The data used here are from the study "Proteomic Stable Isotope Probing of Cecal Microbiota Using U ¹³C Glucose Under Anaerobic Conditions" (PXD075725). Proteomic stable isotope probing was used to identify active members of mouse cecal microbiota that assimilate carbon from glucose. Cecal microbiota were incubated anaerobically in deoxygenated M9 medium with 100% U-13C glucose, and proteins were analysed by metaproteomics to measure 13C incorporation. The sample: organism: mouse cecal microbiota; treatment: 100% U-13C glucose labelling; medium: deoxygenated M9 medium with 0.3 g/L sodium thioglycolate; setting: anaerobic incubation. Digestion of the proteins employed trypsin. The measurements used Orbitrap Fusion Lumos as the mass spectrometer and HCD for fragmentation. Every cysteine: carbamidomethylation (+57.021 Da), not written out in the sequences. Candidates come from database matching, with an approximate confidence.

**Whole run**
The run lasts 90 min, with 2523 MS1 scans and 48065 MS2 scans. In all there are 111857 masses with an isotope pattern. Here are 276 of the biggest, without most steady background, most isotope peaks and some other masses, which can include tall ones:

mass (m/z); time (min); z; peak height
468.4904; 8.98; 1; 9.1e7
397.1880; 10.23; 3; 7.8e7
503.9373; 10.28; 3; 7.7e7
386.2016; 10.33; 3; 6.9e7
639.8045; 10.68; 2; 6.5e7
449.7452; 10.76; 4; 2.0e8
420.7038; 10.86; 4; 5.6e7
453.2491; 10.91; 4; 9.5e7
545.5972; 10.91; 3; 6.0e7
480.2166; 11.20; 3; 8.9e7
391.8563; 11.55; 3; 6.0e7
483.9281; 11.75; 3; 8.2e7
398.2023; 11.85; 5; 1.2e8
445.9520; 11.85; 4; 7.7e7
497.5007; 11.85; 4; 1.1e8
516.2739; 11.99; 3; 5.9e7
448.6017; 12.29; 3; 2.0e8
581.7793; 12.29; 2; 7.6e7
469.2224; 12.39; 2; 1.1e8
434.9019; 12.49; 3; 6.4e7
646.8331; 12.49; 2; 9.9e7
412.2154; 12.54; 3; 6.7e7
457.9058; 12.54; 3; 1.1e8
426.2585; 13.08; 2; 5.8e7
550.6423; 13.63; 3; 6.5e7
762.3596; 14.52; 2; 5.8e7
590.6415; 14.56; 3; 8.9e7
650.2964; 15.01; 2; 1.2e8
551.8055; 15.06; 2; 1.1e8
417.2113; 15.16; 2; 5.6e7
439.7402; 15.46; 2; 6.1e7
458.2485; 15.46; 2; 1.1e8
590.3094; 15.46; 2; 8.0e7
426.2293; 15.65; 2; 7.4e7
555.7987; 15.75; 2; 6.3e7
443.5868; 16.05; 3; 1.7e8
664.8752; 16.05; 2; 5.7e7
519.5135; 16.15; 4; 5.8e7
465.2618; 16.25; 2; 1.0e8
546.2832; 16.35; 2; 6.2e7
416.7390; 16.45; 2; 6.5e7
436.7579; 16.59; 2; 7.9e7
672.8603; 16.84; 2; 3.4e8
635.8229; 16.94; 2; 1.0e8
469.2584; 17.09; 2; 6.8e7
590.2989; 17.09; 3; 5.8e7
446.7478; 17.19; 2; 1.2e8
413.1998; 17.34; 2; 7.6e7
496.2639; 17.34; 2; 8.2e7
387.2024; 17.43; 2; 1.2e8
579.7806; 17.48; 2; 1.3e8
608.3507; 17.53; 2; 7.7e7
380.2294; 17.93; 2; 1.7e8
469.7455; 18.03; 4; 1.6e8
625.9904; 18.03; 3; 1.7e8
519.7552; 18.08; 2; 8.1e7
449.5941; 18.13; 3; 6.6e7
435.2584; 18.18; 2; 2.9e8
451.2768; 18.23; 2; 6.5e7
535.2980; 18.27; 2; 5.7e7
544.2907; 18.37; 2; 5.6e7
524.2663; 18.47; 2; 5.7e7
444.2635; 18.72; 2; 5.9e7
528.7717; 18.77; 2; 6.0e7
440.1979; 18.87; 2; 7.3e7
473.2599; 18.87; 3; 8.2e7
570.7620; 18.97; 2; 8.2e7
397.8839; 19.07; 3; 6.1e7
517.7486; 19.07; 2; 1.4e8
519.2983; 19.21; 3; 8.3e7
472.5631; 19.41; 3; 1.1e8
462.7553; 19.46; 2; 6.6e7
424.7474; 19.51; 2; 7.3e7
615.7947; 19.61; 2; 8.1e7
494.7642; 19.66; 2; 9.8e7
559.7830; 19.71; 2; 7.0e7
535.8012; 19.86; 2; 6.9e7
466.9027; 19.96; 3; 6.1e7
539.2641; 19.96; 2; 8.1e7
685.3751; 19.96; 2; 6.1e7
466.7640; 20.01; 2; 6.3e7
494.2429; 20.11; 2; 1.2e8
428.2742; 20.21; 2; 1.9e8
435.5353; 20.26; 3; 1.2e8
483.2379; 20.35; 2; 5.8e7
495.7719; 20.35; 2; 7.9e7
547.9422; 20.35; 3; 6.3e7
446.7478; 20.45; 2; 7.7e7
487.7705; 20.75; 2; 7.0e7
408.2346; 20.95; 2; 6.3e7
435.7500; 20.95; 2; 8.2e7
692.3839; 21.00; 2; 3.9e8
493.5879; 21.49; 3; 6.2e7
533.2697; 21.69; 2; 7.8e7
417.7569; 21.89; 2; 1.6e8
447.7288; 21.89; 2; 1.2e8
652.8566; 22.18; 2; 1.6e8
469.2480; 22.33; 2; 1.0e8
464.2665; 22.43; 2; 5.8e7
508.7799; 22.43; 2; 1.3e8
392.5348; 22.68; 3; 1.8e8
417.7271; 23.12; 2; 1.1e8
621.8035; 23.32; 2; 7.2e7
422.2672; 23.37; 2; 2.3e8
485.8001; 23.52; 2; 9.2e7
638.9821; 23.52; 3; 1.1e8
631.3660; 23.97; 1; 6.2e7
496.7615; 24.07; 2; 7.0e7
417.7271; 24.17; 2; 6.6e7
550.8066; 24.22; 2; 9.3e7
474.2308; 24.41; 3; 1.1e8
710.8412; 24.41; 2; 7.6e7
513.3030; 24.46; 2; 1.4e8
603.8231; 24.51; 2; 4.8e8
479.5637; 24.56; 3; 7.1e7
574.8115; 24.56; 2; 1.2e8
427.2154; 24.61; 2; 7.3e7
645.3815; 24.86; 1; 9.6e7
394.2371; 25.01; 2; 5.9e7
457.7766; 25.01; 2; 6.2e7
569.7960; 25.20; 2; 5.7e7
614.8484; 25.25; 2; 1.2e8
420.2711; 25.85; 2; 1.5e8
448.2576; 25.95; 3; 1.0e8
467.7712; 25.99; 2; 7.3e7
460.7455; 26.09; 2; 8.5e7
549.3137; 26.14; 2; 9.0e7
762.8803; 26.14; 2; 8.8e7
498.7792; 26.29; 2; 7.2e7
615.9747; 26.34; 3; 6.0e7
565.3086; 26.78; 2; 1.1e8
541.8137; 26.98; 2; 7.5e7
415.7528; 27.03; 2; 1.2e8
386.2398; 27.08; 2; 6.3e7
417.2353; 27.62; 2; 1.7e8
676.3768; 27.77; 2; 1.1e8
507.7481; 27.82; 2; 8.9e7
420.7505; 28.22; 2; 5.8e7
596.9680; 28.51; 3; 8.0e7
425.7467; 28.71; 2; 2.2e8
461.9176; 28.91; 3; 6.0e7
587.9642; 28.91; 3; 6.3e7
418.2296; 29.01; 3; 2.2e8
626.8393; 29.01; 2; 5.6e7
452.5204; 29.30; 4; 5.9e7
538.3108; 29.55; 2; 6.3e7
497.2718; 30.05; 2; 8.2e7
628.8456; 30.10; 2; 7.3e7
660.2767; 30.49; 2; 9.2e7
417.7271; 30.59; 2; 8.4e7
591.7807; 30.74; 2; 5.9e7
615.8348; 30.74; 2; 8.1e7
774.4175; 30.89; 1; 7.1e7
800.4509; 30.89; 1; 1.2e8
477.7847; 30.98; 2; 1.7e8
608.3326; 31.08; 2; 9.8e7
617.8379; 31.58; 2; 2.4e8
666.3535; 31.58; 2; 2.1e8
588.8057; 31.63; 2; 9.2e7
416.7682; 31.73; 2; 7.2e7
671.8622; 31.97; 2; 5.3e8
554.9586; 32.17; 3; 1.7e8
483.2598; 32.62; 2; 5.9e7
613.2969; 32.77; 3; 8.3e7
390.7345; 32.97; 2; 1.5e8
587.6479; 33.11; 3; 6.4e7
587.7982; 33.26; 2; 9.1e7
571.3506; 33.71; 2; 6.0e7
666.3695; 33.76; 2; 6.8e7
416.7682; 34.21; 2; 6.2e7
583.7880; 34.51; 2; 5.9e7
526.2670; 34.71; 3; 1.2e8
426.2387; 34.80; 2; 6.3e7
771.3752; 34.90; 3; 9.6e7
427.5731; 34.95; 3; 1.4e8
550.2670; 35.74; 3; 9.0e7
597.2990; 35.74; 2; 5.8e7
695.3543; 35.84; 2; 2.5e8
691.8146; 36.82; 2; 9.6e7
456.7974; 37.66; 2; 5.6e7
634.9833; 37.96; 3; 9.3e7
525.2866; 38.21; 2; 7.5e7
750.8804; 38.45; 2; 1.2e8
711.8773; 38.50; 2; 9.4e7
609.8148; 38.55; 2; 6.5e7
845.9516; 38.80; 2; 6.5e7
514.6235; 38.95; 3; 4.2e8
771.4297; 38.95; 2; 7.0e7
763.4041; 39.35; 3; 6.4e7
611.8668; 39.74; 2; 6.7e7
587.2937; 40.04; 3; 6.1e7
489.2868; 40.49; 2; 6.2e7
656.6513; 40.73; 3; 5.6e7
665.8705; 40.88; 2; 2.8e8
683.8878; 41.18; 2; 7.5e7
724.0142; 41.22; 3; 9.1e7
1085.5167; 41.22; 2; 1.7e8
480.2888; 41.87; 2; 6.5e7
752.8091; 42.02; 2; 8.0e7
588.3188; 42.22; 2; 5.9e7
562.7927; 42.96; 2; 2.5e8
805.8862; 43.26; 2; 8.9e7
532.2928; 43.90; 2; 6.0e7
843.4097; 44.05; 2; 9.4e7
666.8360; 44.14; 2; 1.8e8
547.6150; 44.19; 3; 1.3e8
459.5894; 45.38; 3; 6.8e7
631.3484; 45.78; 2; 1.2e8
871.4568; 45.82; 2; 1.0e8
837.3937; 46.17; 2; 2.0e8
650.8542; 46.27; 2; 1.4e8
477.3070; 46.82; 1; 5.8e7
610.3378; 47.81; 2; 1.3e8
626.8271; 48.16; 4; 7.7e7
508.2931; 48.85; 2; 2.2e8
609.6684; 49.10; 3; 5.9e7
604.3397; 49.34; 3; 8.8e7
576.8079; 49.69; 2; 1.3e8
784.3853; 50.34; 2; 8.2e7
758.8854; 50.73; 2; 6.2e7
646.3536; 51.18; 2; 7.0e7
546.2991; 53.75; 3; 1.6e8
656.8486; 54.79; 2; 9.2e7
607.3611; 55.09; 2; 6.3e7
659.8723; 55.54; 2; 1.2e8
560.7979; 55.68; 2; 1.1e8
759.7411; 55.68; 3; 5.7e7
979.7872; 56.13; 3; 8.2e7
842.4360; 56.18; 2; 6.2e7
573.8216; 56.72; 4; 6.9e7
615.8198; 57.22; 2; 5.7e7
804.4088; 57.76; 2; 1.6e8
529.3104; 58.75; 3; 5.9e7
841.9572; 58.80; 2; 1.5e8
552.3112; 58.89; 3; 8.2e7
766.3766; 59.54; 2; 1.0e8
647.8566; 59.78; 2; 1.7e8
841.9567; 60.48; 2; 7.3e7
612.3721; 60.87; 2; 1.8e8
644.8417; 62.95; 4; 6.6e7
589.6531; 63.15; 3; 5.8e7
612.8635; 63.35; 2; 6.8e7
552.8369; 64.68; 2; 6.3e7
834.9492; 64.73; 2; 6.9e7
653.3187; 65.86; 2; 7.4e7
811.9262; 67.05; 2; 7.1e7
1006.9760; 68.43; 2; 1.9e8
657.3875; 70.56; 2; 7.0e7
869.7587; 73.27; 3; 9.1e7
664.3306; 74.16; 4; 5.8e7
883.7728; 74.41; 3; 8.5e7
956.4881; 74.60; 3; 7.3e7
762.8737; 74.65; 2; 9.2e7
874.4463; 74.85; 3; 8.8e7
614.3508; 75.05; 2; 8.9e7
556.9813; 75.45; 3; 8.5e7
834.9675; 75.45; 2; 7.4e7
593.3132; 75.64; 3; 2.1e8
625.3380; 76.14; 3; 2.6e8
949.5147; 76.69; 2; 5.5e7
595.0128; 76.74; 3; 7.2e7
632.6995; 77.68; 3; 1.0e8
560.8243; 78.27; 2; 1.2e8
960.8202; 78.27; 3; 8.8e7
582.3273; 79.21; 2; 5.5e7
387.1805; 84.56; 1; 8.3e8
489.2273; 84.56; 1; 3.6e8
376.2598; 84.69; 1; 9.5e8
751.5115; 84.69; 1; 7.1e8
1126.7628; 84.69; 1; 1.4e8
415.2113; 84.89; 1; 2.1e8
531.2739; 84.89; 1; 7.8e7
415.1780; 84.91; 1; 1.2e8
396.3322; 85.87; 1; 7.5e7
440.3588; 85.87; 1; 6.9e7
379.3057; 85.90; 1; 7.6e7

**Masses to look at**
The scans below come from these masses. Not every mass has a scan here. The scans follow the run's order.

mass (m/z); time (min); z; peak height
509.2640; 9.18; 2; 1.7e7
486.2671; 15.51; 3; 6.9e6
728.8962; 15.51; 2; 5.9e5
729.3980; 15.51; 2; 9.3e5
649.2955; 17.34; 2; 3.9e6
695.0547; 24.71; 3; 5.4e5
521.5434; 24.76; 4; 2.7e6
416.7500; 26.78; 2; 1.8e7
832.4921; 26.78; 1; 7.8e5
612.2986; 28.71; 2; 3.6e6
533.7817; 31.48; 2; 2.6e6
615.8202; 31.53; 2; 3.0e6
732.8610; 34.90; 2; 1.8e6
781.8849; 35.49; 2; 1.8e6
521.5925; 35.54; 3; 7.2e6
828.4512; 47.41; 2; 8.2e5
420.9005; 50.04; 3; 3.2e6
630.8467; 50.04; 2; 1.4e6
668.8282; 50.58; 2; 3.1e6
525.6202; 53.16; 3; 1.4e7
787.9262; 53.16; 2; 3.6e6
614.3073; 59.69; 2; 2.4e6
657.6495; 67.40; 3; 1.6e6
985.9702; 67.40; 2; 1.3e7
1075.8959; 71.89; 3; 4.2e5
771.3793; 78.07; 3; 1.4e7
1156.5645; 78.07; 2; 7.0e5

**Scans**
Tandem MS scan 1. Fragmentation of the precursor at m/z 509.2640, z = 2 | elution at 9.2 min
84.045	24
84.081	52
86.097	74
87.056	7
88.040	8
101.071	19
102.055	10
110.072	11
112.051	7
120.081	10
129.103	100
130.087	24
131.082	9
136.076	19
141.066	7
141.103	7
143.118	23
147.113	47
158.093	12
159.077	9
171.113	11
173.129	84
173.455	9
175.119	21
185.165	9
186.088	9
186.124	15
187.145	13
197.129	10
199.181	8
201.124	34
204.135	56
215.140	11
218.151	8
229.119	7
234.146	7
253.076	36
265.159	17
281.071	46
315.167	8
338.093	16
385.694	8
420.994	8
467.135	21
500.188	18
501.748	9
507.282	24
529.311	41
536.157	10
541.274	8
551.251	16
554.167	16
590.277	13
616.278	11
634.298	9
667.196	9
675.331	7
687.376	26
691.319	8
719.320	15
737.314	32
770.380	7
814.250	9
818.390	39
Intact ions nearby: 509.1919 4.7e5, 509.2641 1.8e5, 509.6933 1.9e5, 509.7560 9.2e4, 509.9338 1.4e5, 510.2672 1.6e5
Best candidate: ITQEAADAAK (highly likely, 90%)
Interpreted peaks: 147.11 y1 | 218.15 y2 | 675.33 y7 | 215.14 b2 | 129.10 y1-18 | 130.09 y1-17 | 201.12 y2-17 | 197.13 b2-18 | 187.15 a2 | 84.05 imm. E-18 | 84.08 imm. K-17 | 86.10 imm. L/I | 88.04 imm. D | 101.07 imm. Q | 102.06 imm. E

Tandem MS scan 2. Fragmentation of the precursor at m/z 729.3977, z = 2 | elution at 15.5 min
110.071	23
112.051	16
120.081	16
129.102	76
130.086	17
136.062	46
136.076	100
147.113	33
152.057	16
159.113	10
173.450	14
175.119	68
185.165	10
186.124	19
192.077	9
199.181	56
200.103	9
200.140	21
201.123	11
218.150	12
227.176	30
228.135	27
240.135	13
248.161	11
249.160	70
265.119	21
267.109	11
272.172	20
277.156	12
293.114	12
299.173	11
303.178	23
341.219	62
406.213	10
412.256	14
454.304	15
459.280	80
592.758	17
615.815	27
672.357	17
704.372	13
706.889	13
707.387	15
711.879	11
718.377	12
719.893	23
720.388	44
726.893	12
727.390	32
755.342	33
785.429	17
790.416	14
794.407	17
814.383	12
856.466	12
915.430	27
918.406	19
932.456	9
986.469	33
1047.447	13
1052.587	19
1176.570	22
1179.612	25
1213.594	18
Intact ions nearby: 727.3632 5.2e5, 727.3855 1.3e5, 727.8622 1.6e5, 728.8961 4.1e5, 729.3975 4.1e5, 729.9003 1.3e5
Best candidate: IINLATEQDRQR selected as M+1 (almost certain, 99%)
Interpreted peaks: 175.12 y1 | 303.18 y2 | 459.28 y3 | 932.46 y7 | 615.82 y10^2+ | 672.36 y11^2+ | 227.18 b2 | 341.22 b3 | 454.30 b4 | 814.38 y6-17 | 915.43 y7-17 | 986.47 y8-17 | 1213.59 y10-17 | 199.18 a2 | 719.89 p-18^2+ | 720.39 p-17^2+ | 299.17 int. NLA | 412.26 int. INLA

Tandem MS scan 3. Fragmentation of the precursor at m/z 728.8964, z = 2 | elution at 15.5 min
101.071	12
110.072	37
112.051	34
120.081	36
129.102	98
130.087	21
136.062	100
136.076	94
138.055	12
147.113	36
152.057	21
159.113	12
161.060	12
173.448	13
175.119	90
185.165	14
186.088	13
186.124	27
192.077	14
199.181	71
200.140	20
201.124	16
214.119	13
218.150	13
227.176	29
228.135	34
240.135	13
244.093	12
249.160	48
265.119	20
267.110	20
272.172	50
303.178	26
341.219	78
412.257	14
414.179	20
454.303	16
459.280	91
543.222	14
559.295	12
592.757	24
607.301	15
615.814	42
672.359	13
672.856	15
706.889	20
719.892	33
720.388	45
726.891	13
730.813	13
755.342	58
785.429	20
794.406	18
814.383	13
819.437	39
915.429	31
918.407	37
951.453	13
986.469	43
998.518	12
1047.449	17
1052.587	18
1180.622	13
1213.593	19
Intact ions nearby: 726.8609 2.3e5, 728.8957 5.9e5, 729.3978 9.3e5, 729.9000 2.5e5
Best candidate: IINLATEQDRQR (almost certain, 99%)
Interpreted peaks: 175.12 y1 | 303.18 y2 | 459.28 y3 | 615.81 y10^2+ | 672.36 y11^2+ | 227.18 b2 | 341.22 b3 | 454.30 b4 | 998.52 b9 | 814.38 y6-17 | 915.43 y7-17 | 986.47 y8-17 | 1213.59 y10-17 | 607.30 y10-17^2+ | 199.18 a2 | 719.89 p-18^2+ | 720.39 p-17^2+ | 412.26 int. INLA | 101.07 imm. Q | 672.86 y11^2+ M+1

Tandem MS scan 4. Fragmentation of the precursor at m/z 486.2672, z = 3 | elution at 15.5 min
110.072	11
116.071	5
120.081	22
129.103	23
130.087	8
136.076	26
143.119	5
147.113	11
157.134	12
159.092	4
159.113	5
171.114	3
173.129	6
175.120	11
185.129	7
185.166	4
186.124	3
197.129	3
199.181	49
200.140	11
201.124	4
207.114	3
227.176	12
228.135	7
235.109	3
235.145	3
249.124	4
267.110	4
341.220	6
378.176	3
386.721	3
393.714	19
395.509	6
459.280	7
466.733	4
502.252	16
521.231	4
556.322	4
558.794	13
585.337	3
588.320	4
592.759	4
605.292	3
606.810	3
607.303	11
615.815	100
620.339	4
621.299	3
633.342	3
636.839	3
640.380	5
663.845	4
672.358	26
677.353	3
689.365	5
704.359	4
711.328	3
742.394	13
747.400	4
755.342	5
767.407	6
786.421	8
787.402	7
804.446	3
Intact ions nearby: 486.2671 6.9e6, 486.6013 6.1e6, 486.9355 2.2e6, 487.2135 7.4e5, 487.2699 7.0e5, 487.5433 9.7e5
Same neutral mass as scan 3, at another charge and at about the same time. The peaks in common include scan 3's b2, b3, y1, y3, y10^2+ and y11^2+.
Best candidate: IINLATEQDRQR (almost certain, 99%)
Interpreted peaks: 175.12 y1 | 459.28 y3 | 466.73 y7^2+ | 502.25 y8^2+ | 558.79 y9^2+ | 615.82 y10^2+ | 672.36 y11^2+ | 227.18 b2 | 341.22 b3 | 606.81 y10-18^2+ | 607.30 y10-17^2+ | 663.85 y11-17^2+ | 199.18 a2 | 157.13 int. LA-28 | 185.13 int. LA | 200.14 int. IN-28 | 228.14 int. IN

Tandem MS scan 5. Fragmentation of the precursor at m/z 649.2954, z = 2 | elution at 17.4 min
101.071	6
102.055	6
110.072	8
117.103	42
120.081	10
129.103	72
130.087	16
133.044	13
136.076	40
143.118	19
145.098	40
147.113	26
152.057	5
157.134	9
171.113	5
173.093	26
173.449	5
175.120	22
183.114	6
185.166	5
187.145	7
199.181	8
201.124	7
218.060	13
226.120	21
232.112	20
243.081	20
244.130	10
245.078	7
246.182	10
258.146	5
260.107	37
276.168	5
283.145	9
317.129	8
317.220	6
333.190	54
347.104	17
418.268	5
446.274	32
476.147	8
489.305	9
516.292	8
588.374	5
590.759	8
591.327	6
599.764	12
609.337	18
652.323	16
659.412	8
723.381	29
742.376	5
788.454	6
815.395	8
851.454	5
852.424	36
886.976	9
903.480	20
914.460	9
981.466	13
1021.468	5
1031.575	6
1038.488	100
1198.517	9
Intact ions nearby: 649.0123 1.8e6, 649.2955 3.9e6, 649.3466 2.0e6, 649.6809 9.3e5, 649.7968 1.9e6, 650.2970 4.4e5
Best candidate: VCGEENYIGTR (almost certain, 99%)
Interpreted peaks: 175.12 y1 | 276.17 y2 | 333.19 y3 | 446.27 y4 | 609.34 y5 | 723.38 y6 | 852.42 y7 | 981.47 y8 | 1038.49 y9 | 1198.52 y10 | 599.76 y10^2+ | 260.11 b2 | 317.13 b3 | 591.33 y5-18 | 1021.47 y9-17 | 590.76 y10-18^2+ | 232.11 a2 | 143.12 int. IG-28 | 171.11 int. IG | 218.06 int. CG | 347.10 int. CGE | 476.15 int. CGEE | 102.06 imm. E | 133.04 imm. C(cam) | 136.08 imm. Y

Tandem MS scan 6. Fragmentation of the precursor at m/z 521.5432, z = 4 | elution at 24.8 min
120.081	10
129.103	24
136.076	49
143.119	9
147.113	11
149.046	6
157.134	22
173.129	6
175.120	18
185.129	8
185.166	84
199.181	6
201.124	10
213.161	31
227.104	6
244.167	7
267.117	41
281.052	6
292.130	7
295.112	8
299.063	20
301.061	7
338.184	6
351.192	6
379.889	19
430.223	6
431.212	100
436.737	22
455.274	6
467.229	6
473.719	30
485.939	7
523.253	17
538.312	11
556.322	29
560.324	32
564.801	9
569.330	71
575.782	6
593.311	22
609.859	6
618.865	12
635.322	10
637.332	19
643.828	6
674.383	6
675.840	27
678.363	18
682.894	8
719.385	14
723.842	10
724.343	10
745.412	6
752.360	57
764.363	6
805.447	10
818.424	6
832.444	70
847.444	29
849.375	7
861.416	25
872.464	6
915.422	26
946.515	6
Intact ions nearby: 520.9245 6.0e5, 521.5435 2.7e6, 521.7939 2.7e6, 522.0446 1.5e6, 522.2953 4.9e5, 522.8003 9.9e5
Best candidate: RIGGATYQVPIEVRPDRR (highly likely, 90%)
Interpreted peaks: 175.12 y1 | 569.33 y9^2+ | 379.89 y9^3+ | 618.87 y10^2+ | 682.89 y11^2+ | 455.27 b5 | 556.32 b6 | 719.39 b7 | 847.44 b8 | 946.52 b9 | 560.32 y9-18^2+ | 609.86 y10-18^2+ | 674.38 y11-17^2+ | 538.31 b6-18 | 351.19 b7-18^2+ | 136.08 imm. Y

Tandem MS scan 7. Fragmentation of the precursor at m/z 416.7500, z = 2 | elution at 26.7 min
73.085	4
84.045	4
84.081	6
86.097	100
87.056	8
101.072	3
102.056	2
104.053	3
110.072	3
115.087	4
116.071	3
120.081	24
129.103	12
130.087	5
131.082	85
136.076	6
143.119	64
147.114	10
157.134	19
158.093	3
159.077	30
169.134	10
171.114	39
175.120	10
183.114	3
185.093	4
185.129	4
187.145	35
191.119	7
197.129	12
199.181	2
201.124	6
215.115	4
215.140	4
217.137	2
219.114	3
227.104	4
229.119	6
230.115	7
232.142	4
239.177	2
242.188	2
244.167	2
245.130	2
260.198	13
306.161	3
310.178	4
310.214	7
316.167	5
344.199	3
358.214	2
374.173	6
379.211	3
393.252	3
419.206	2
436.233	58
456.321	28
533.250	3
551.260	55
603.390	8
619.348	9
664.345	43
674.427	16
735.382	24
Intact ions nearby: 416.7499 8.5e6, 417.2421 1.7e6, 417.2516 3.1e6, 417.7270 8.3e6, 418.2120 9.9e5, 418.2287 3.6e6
Best candidate: SAAFPVIK (almost certain, 99%)
Interpreted peaks: 147.11 y1 | 260.20 y2 | 456.32 y4 | 603.39 y5 | 674.43 y6 | 159.08 b2 | 230.12 b3 | 129.10 y1-18 | 130.09 y1-17 | 242.19 y2-18 | 131.08 a2 | 310.21 int. PVI | 316.17 int. AFP | 344.20 int. FPV | 84.08 imm. K-17 | 86.10 imm. L/I | 120.08 imm. F

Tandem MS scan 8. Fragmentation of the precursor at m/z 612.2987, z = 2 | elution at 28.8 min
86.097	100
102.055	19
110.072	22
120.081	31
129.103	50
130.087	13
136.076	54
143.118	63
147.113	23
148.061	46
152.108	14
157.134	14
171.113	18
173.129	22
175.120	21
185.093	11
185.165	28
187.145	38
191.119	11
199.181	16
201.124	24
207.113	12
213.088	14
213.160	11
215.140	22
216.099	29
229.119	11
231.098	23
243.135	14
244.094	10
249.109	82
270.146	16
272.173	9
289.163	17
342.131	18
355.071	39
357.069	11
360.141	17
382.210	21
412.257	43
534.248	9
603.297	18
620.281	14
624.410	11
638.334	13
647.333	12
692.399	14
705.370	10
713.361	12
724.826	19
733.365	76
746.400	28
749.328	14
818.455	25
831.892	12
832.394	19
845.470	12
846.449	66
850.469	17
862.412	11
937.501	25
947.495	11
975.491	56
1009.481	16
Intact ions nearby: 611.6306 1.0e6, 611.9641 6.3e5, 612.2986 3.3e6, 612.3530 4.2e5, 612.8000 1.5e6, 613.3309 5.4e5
Best candidate: REGGYGLIETE (highly likely, 90%)
Interpreted peaks: 148.06 y1 | 249.11 y2 | 620.28 b6 | 733.37 b7 | 846.45 b8 | 975.49 b9 | 231.10 y2-18 | 360.14 y3-18 | 705.37 a7 | 818.46 a8 | 947.50 a9 | 603.30 p-18^2+ | 244.09 int. EGG | 86.10 imm. L/I | 102.06 imm. E | 136.08 imm. Y

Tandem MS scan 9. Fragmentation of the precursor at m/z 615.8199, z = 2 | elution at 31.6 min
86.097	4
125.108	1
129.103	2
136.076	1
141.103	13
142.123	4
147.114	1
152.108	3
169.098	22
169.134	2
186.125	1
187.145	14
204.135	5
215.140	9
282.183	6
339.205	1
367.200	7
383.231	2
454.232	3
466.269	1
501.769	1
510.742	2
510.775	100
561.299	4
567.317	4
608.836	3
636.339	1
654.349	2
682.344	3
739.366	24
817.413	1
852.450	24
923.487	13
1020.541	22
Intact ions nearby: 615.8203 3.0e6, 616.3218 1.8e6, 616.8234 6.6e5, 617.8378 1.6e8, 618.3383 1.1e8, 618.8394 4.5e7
Best candidate: EGVTADDLAIAR (about even, 60%)
Interpreted peaks: 86.10 imm. L/I

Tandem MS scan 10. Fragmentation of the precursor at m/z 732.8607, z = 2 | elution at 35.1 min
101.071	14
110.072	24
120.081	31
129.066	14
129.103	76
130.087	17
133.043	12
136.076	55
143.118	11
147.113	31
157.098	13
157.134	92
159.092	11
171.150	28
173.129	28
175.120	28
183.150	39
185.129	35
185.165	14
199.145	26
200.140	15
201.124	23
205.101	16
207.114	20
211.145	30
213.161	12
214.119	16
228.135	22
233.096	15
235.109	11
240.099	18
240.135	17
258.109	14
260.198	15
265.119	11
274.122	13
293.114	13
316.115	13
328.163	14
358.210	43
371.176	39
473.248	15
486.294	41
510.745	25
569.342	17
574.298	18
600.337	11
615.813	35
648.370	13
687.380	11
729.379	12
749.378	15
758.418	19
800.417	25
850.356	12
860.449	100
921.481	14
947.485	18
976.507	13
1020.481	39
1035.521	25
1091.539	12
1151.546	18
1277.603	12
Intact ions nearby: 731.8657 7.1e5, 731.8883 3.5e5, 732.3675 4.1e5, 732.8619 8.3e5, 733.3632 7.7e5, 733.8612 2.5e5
Best candidate: YAPLCPDTIATSR (more likely than not, 80%)
Interpreted peaks: 175.12 y1 | 648.37 y6 | 860.45 y8 | 1020.48 y9 | 510.75 y9^2+ | 615.81 y11^2+ | 235.11 b2 | 207.11 a2 | 371.18 int. PLC | 133.04 imm. C(cam) | 136.08 imm. Y

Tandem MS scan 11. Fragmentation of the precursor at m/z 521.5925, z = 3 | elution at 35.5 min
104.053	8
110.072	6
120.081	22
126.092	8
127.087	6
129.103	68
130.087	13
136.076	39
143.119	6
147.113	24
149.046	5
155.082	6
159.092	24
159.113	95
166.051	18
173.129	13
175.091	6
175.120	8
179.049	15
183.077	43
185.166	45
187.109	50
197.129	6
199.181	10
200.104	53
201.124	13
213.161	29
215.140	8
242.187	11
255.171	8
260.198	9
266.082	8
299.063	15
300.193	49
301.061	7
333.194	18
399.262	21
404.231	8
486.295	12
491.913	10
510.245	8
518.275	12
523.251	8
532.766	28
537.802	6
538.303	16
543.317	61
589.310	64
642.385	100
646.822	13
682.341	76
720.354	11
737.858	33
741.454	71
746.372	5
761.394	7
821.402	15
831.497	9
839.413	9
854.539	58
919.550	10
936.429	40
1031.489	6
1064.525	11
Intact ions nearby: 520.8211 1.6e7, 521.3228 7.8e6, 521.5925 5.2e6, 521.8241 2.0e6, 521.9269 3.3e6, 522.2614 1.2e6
Best candidate: AQADIKDTMANAWK (almost certain, 99%)
Interpreted peaks: 147.11 y1 | 333.19 y2 | 404.23 y3 | 518.28 y4 | 589.31 y5 | 720.35 y6 | 821.40 y7 | 936.43 y8 | 1064.53 y9 | 532.77 y9^2+ | 646.82 y11^2+ | 682.34 y12^2+ | 746.37 y13^2+ | 200.10 b2 | 523.25 b10^2+ | 129.10 y1-18 | 130.09 y1-17 | 737.86 y13-17^2+ | 183.08 b2-17 | 104.05 imm. M | 159.09 imm. W
Probably co-isolated: SVIVVGPELK [z=2] - 187.11 b2 | 260.20 y2 | 300.19 b3 | 399.26 b4 | 486.30 y4 | 543.32 y5 | 642.39 y6 | 741.45 y7 | 854.54 y8

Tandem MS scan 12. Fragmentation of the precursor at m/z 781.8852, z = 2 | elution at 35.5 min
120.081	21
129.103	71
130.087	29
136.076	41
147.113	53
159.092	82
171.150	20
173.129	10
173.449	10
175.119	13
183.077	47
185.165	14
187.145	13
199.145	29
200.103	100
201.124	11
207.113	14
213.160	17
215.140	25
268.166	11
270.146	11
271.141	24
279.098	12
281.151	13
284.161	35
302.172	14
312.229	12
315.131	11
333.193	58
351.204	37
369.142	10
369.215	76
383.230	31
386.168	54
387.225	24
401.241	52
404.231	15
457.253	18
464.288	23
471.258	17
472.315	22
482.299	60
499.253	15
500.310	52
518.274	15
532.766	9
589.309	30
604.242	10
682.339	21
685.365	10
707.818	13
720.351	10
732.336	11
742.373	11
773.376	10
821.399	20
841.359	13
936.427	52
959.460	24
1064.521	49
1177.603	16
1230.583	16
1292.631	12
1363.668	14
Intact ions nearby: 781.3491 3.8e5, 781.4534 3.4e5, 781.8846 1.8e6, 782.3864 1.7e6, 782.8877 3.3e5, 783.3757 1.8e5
The same neutral mass as scan 11, in a different charge state and at about the same time. The peaks in common include scan 11's y4, y5, y6, y7, y8, y9, y9^2+ and y12^2+.
Best candidate: AQADIKDTMANAWK (almost certain, 99%)
Interpreted peaks: 147.11 y1 | 333.19 y2 | 404.23 y3 | 518.27 y4 | 589.31 y5 | 720.35 y6 | 821.40 y7 | 936.43 y8 | 1064.52 y9 | 532.77 y9^2+ | 1177.60 y10 | 1292.63 y11 | 1363.67 y12 | 682.34 y12^2+ | 200.10 b2 | 271.14 b3 | 386.17 b4 | 499.25 b5 | 742.37 b7 | 1230.58 b12 | 129.10 y1-18 | 130.09 y1-17 | 183.08 b2-17 | 369.14 b4-17 | 471.26 a5 | 773.38 p-17^2+ | 315.13 int. QAD | 159.09 imm. W

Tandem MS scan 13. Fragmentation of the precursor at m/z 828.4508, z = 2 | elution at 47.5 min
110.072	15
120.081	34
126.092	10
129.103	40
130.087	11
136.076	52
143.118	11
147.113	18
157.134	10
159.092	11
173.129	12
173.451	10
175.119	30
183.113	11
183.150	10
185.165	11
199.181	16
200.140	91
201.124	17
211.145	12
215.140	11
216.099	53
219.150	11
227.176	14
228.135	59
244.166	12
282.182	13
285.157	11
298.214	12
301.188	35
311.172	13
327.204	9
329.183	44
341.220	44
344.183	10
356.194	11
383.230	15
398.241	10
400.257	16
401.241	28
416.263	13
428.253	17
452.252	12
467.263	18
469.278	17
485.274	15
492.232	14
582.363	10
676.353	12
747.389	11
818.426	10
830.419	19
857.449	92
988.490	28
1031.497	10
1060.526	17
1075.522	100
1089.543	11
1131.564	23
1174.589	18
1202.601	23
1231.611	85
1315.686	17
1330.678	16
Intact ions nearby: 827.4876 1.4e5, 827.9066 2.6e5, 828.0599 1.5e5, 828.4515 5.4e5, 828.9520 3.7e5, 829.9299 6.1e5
Best candidate: NIILAANQAAALSEEK (almost certain, 99%)
Interpreted peaks: 147.11 y1 | 492.23 y4 | 676.35 y6 | 747.39 y7 | 818.43 y8 | 1060.53 y10 | 1131.56 y11 | 1202.60 y12 | 1315.69 y13 | 228.14 b2 | 341.22 b3 | 129.10 y1-18 | 130.09 y1-17 | 200.14 a2 | 298.21 int. ILA | 327.20 int. AAAL

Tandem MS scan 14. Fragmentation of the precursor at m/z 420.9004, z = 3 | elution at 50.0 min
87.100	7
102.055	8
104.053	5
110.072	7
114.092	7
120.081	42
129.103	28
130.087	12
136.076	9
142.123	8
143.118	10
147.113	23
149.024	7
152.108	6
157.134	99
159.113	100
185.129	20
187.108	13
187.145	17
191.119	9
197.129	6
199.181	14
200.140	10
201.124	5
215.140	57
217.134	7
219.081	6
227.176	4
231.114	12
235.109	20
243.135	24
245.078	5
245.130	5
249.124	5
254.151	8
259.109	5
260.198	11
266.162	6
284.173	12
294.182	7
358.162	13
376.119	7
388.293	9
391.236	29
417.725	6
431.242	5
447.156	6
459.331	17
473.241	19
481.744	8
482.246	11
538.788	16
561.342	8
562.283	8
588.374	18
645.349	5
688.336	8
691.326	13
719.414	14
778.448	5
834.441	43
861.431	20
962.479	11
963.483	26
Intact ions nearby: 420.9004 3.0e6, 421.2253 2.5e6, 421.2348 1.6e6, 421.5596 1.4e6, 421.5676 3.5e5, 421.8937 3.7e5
Best candidate: ALLEDMEAKLK (almost certain, 99%)
Interpreted peaks: 147.11 y1 | 260.20 y2 | 388.29 y3 | 459.33 y4 | 588.37 y5 | 719.41 y6 | 834.44 y7 | 417.73 y7^2+ | 963.48 y8 | 482.25 y8^2+ | 538.79 y9^2+ | 185.13 b2 | 129.10 y1-18 | 130.09 y1-17 | 473.24 y8-18^2+ | 157.13 a2 | 358.16 int. LED | 376.12 int. EDM | 447.16 int. DMEA | 102.06 imm. E | 104.05 imm. M

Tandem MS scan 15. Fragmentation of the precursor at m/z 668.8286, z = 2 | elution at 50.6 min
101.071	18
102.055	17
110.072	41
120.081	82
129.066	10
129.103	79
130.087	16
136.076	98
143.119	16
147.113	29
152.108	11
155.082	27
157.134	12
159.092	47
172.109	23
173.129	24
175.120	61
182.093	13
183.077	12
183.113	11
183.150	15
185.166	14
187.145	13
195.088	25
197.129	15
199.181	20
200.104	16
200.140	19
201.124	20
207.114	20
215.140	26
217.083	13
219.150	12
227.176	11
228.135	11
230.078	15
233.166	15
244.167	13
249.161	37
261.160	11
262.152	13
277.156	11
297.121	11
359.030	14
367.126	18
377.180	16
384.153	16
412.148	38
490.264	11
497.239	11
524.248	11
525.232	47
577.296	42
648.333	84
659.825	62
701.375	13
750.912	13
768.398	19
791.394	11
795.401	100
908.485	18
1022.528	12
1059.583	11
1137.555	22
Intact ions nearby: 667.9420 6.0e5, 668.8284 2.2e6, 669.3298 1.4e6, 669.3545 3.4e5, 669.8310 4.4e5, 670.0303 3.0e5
Best candidate: QADNLFASLSDR (almost certain, 99%)
Interpreted peaks: 175.12 y1 | 377.18 y3 | 490.26 y4 | 577.30 y5 | 648.33 y6 | 795.40 y7 | 908.49 y8 | 1022.53 y9 | 1137.56 y10 | 200.10 b2 | 182.09 b2-18 | 183.08 b2-17 | 297.12 b3-18 | 412.15 b4-17 | 524.25 b5-18 | 525.23 b5-17 | 101.07 a1 | 172.11 a2 | 659.83 p-18^2+ | 173.13 int. SL-28 | 183.11 int. SL-18 | 200.14 int. NL-28 | 201.12 int. SL | 228.14 int. NL | 230.08 int. DN | 233.17 int. LF-28 | 261.16 int. LF | 120.08 imm. F

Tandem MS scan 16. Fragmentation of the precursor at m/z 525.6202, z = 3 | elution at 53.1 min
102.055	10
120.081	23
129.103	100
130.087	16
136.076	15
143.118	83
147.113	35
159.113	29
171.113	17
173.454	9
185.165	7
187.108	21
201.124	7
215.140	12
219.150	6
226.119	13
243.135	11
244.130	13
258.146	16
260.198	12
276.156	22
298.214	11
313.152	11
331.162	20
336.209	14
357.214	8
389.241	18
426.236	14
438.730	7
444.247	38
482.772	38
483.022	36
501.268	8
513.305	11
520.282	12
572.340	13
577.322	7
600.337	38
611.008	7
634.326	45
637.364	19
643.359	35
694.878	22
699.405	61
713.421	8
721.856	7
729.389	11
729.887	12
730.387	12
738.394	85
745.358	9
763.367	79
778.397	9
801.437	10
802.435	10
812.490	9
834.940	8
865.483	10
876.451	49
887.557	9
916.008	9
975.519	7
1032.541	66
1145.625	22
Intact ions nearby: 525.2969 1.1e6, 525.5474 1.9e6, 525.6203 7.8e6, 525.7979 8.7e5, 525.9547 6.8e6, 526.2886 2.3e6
Best candidate: VSDKIGVIENMLEK (almost certain, 99%)
Interpreted peaks: 147.11 y1 | 276.16 y2 | 389.24 y3 | 520.28 y4 | 634.33 y5 | 763.37 y6 | 876.45 y7 | 438.73 y7^2+ | 975.52 y8 | 1032.54 y9 | 1145.63 y10 | 637.36 y11^2+ | 694.88 y12^2+ | 738.39 y13^2+ | 187.11 b2 | 600.34 b6 | 699.41 b7 | 812.49 b8 | 129.10 y1-18 | 130.09 y1-17 | 258.15 y2-18 | 745.36 y6-18 | 729.39 y13-18^2+ | 729.89 y13-17^2+ | 159.11 a2 | 572.34 a6 | 143.12 int. IG-28 | 171.11 int. IG | 215.14 int. IE-28 | 243.14 int. IE | 244.13 int. DK | 313.15 int. SDK-18 | 331.16 int. SDK | 357.21 int. DKI | 444.25 int. SDKI | 102.06 imm. E | 730.39 y13-17^2+ M+1

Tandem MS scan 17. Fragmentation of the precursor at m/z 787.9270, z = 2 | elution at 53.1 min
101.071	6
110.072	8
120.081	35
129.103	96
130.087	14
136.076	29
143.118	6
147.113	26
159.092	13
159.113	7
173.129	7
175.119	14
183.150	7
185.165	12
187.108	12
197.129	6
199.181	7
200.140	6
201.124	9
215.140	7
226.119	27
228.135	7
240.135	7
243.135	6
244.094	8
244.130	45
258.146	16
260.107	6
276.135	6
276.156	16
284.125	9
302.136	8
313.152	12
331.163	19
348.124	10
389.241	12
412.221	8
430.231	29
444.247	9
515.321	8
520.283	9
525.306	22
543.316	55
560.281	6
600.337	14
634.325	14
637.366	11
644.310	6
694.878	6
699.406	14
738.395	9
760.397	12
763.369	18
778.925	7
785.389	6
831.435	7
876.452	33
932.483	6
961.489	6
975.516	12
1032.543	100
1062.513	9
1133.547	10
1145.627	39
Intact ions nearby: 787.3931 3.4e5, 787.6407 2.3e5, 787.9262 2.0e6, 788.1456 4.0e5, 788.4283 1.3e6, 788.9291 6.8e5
Same neutral mass as scan 16, in a different charge state and at about the same time. Recurring here: that scan's y6, y7, y8, y9, y10, y11^2+, y12^2+ and y13^2+.
Best candidate: VSDKIGVIENMLEK (almost certain, 99%)
Interpreted peaks: 147.11 y1 | 276.16 y2 | 389.24 y3 | 520.28 y4 | 634.33 y5 | 763.37 y6 | 876.45 y7 | 975.52 y8 | 1032.54 y9 | 1145.63 y10 | 637.37 y11^2+ | 694.88 y12^2+ | 738.40 y13^2+ | 187.11 b2 | 302.14 b3 | 430.23 b4 | 543.32 b5 | 600.34 b6 | 699.41 b7 | 129.10 y1-18 | 130.09 y1-17 | 258.15 y2-18 | 284.13 b3-18 | 412.22 b4-18 | 525.31 b5-18 | 159.11 a2 | 515.32 a5 | 778.93 p-18^2+ | 215.14 int. IE-28 | 243.14 int. IE | 244.09 int. EN | 244.13 int. DK | 313.15 int. SDK-18 | 331.16 int. SDK | 444.25 int. SDKI

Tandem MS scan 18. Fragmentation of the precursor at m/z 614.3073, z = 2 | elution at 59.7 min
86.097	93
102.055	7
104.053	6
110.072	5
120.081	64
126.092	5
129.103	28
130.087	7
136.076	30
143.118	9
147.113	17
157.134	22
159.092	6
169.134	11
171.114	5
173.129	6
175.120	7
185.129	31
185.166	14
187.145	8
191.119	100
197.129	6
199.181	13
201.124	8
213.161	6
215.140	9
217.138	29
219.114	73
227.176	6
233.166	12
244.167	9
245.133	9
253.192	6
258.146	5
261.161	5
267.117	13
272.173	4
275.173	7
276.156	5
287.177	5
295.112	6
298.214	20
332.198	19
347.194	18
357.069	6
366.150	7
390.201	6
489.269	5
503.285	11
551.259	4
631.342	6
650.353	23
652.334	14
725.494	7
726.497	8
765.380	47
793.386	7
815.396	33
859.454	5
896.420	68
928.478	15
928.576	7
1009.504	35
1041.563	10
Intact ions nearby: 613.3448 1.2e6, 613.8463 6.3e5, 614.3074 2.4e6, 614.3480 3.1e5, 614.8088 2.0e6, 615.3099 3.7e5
Best candidate: AFIMDFGVAEK (almost certain, 99%)
Interpreted peaks: 147.11 y1 | 276.16 y2 | 347.19 y3 | 503.29 y5 | 650.35 y6 | 765.38 y7 | 896.42 y8 | 1009.50 y9 | 219.11 b2 | 332.20 b3 | 129.10 y1-18 | 130.09 y1-17 | 258.15 y2-18 | 191.12 a2 | 143.12 int. VA-28 | 171.11 int. VA | 217.14 int. IM-28 | 233.17 int. FI-28 | 245.13 int. IM | 261.16 int. FI | 86.10 imm. L/I | 102.06 imm. E | 104.05 imm. M | 120.08 imm. F
Probably co-isolated: IALLYYVDGAK [z=2] - 185.13 b2 | 275.17 y3 | 298.21 b3 | 390.20 y4 | 489.27 y5 | 652.33 y6 | 815.40 y7 | 928.48 y8 | 1041.56 y9

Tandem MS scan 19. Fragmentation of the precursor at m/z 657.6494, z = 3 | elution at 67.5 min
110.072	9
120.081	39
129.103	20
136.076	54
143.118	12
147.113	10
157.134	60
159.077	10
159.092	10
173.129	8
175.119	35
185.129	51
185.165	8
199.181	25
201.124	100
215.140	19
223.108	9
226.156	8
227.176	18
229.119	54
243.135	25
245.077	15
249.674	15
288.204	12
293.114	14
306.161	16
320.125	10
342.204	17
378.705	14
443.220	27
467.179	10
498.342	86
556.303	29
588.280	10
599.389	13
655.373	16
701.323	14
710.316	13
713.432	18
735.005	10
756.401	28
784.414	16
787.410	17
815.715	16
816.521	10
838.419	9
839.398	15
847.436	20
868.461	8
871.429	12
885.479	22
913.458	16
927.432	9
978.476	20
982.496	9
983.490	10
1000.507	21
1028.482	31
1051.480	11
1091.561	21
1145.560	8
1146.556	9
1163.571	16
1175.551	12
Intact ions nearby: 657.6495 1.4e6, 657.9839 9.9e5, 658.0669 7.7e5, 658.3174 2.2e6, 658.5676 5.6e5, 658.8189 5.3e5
Best candidate: DLLSSYEYDGDNTPIIR (almost certain, 99%)
Interpreted peaks: 175.12 y1 | 288.20 y2 | 498.34 y4 | 249.67 y4^2+ | 599.39 y5 | 713.43 y6 | 885.48 y8 | 1000.51 y9 | 1163.57 y10 | 229.12 b2 | 342.20 b3 | 868.46 y8-17 | 982.50 y9-18 | 983.49 y9-17 | 1145.56 y10-18 | 1146.56 y10-17 | 201.12 a2 | 467.18 int. SSYE | 136.08 imm. Y
Probably co-isolated: IALETPKENDVDEFDEEVLHMR [z=4] - 185.13 b2 | 306.16 y2 | 443.22 y3 | 556.30 y4 | 655.37 y5 | 784.41 y6 | 913.46 y7 | 1028.48 y8 | 1175.55 y9

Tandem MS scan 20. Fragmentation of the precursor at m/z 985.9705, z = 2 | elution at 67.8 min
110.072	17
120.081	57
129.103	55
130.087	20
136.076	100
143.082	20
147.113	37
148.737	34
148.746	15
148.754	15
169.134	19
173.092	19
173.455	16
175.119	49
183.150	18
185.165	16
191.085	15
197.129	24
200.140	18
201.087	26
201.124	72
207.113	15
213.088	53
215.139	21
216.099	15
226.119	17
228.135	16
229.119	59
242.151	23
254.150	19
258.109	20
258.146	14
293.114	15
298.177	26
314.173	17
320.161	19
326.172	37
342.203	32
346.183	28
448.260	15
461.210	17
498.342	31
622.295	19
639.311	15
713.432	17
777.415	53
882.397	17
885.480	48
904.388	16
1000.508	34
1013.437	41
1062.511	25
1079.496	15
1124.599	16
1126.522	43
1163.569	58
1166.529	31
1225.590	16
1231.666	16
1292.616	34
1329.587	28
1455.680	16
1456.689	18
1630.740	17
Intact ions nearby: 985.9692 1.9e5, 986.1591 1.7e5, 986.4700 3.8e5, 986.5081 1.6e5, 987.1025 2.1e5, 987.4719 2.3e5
The same neutral mass as scan 19, at another charge and at about the same time. Recurring here: scan 19's b2, b3, y1, y4, y6, y8, y9 and y10.
Best candidate: DLLSSYEYDGDNTPIIR (almost certain, 99%)
Interpreted peaks: 175.12 y1 | 498.34 y4 | 713.43 y6 | 885.48 y8 | 1000.51 y9 | 1163.57 y10 | 1292.62 y11 | 1455.68 y12 | 229.12 b2 | 342.20 b3 | 201.12 a2 | 136.08 imm. Y | 1456.69 y12 M+1

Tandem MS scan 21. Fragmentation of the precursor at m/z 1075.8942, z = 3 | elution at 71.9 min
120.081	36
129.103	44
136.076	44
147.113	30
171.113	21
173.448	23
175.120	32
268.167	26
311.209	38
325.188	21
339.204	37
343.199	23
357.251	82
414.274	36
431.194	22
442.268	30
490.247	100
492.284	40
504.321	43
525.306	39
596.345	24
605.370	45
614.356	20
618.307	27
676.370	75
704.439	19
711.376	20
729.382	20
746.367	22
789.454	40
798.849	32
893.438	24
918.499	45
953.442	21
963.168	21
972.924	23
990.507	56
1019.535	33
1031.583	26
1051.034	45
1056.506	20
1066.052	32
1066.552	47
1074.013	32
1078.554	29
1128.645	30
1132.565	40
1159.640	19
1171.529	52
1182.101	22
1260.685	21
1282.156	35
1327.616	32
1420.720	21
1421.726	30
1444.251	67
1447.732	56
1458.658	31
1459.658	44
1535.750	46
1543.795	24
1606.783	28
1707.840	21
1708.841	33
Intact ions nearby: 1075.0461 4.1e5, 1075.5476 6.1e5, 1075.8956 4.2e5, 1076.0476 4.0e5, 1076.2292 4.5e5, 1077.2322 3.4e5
Best candidate: IGPAPNISLVYPATCKPEDVIAAQNFNAVR (highly likely, 90%)
Interpreted peaks: 175.12 y1 | 990.51 y9 | 1543.80 y14 | 1051.03 y19^2+ | 1132.57 y20^2+ | 1182.10 y21^2+ | 1282.16 y23^2+ | 1444.25 y26^2+ | 171.11 b2 | 268.17 b3 | 339.20 b4 | 311.21 a4 | 325.19 int. PNI | 525.31 int. PNISL | 120.08 imm. F | 136.08 imm. Y
Probably co-isolated: VATGLTADCTQLEIGDFPLK [z=2] - 147.11 y1 | 357.25 y3 | 442.27 b5 | 504.32 y4 | 614.36 b7 | 676.37 y6 | 729.38 b8 | 789.45 y7 | 918.50 y8 | 1031.58 y9 | 1159.64 y10 | 1260.69 y11 | 1420.72 y12 | 1535.75 y13 | 1606.78 y14 | 1707.84 y15

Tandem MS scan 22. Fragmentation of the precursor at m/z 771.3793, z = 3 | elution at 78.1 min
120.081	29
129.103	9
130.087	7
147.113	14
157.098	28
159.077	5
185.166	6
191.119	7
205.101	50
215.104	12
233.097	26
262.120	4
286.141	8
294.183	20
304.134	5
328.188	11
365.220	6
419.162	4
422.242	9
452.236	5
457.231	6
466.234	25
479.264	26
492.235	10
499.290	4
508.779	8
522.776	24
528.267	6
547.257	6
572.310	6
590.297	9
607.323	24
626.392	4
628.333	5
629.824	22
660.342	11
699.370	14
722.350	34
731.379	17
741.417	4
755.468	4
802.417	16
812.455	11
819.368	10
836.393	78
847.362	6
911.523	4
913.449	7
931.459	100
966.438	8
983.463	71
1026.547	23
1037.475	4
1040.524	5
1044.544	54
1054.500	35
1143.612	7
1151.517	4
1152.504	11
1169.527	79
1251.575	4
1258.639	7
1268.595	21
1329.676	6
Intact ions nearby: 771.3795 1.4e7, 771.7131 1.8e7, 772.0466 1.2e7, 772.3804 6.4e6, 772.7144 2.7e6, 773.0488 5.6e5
Best candidate: TMADKLAAEIVDAFNDQGGAFK (almost certain, 99%)
Interpreted peaks: 147.11 y1 | 294.18 y2 | 365.22 y3 | 422.24 y4 | 479.26 y5 | 607.32 y6 | 722.35 y7 | 836.39 y8 | 983.46 y9 | 492.24 y9^2+ | 1054.50 y10 | 1169.53 y11 | 1268.60 y12 | 1040.52 y20^2+ | 233.10 b2 | 304.13 b3 | 419.16 b4 | 547.26 b5 | 660.34 b6 | 731.38 b7 | 802.42 b8 | 931.46 b9 | 466.23 b9^2+ | 1044.54 b10 | 522.78 b10^2+ | 1143.61 b11 | 572.31 b11^2+ | 1258.64 b12 | 629.82 b12^2+ | 1329.68 b13 | 129.10 y1-18 | 130.09 y1-17 | 590.30 y6-17 | 819.37 y8-17 | 966.44 y9-17 | 1037.48 y10-17 | 1151.52 y11-18 | 1152.50 y11-17 | 1251.58 y12-17 | 913.45 b9-18 | 457.23 b9-18^2+ | 205.10 a2 | 215.10 int. VD | 262.12 int. FN | 286.14 int. VDA | 328.19 int. IVD | 120.08 imm. F

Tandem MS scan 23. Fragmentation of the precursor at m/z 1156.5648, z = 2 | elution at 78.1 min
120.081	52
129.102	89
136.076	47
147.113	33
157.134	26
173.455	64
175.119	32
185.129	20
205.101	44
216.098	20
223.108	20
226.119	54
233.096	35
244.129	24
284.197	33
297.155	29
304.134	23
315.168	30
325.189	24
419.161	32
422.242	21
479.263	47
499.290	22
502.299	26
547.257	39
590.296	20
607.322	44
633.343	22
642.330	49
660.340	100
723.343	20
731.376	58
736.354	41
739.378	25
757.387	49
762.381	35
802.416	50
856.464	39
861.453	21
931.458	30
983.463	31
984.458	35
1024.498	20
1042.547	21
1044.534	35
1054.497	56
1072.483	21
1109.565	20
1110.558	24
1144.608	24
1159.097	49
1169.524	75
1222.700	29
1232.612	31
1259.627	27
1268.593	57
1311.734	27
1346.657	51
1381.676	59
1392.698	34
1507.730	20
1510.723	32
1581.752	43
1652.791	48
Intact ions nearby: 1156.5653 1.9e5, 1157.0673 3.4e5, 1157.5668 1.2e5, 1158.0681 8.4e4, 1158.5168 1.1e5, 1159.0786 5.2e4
Same neutral mass as scan 22, at another charge and at about the same time. Shared peaks include that scan's y1, y4, y5, y6, y9, y10, y11 and y12.
Best candidate: TMADKLAAEIVDAFNDQGGAFK (almost certain, 99%)
Interpreted peaks: 147.11 y1 | 422.24 y4 | 479.26 y5 | 607.32 y6 | 983.46 y9 | 1054.50 y10 | 1169.52 y11 | 1268.59 y12 | 1381.68 y13 | 1510.72 y14 | 1581.75 y15 | 1652.79 y16 | 233.10 b2 | 304.13 b3 | 419.16 b4 | 547.26 b5 | 660.34 b6 | 731.38 b7 | 802.42 b8 | 931.46 b9 | 1044.53 b10 | 129.10 y1-18 | 590.30 y6-17 | 642.33 b6-18 | 205.10 a2 | 157.13 int. LA-28 | 185.13 int. LA | 244.13 int. DK | 315.17 int. ADK | 120.08 imm. F | 984.46 y9 M+1

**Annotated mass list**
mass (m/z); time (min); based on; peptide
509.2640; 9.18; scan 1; ITQEAADAAK
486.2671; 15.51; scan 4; IINLATEQDRQR
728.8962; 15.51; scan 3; IINLATEQDRQR
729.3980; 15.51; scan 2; IINLATEQDRQR selected as M+1
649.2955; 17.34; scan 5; VCGEENYIGTR
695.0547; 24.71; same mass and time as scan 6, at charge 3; RIGGATYQVPIEVRPDRR
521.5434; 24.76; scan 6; RIGGATYQVPIEVRPDRR
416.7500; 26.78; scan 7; SAAFPVIK
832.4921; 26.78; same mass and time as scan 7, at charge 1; SAAFPVIK
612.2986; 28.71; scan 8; REGGYGLIETE
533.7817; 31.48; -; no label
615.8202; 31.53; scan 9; EGVTADDLAIAR (uncertain)
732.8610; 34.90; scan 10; YAPLCPDTIATSR (uncertain)
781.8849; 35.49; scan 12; AQADIKDTMANAWK
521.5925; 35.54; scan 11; AQADIKDTMANAWK
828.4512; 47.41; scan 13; NIILAANQAAALSEEK
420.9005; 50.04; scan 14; ALLEDMEAKLK
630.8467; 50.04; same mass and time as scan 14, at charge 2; ALLEDMEAKLK
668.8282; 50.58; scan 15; QADNLFASLSDR
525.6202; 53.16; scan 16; VSDKIGVIENMLEK
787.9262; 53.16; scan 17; VSDKIGVIENMLEK
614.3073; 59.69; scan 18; AFIMDFGVAEK
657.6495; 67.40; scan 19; DLLSSYEYDGDNTPIIR
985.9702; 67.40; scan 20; DLLSSYEYDGDNTPIIR
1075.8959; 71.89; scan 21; IGPAPNISLVYPATCKPEDVIAAQNFNAVR
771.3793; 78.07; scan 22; TMADKLAAEIVDAFNDQGGAFK
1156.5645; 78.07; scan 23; TMADKLAAEIVDAFNDQGGAFK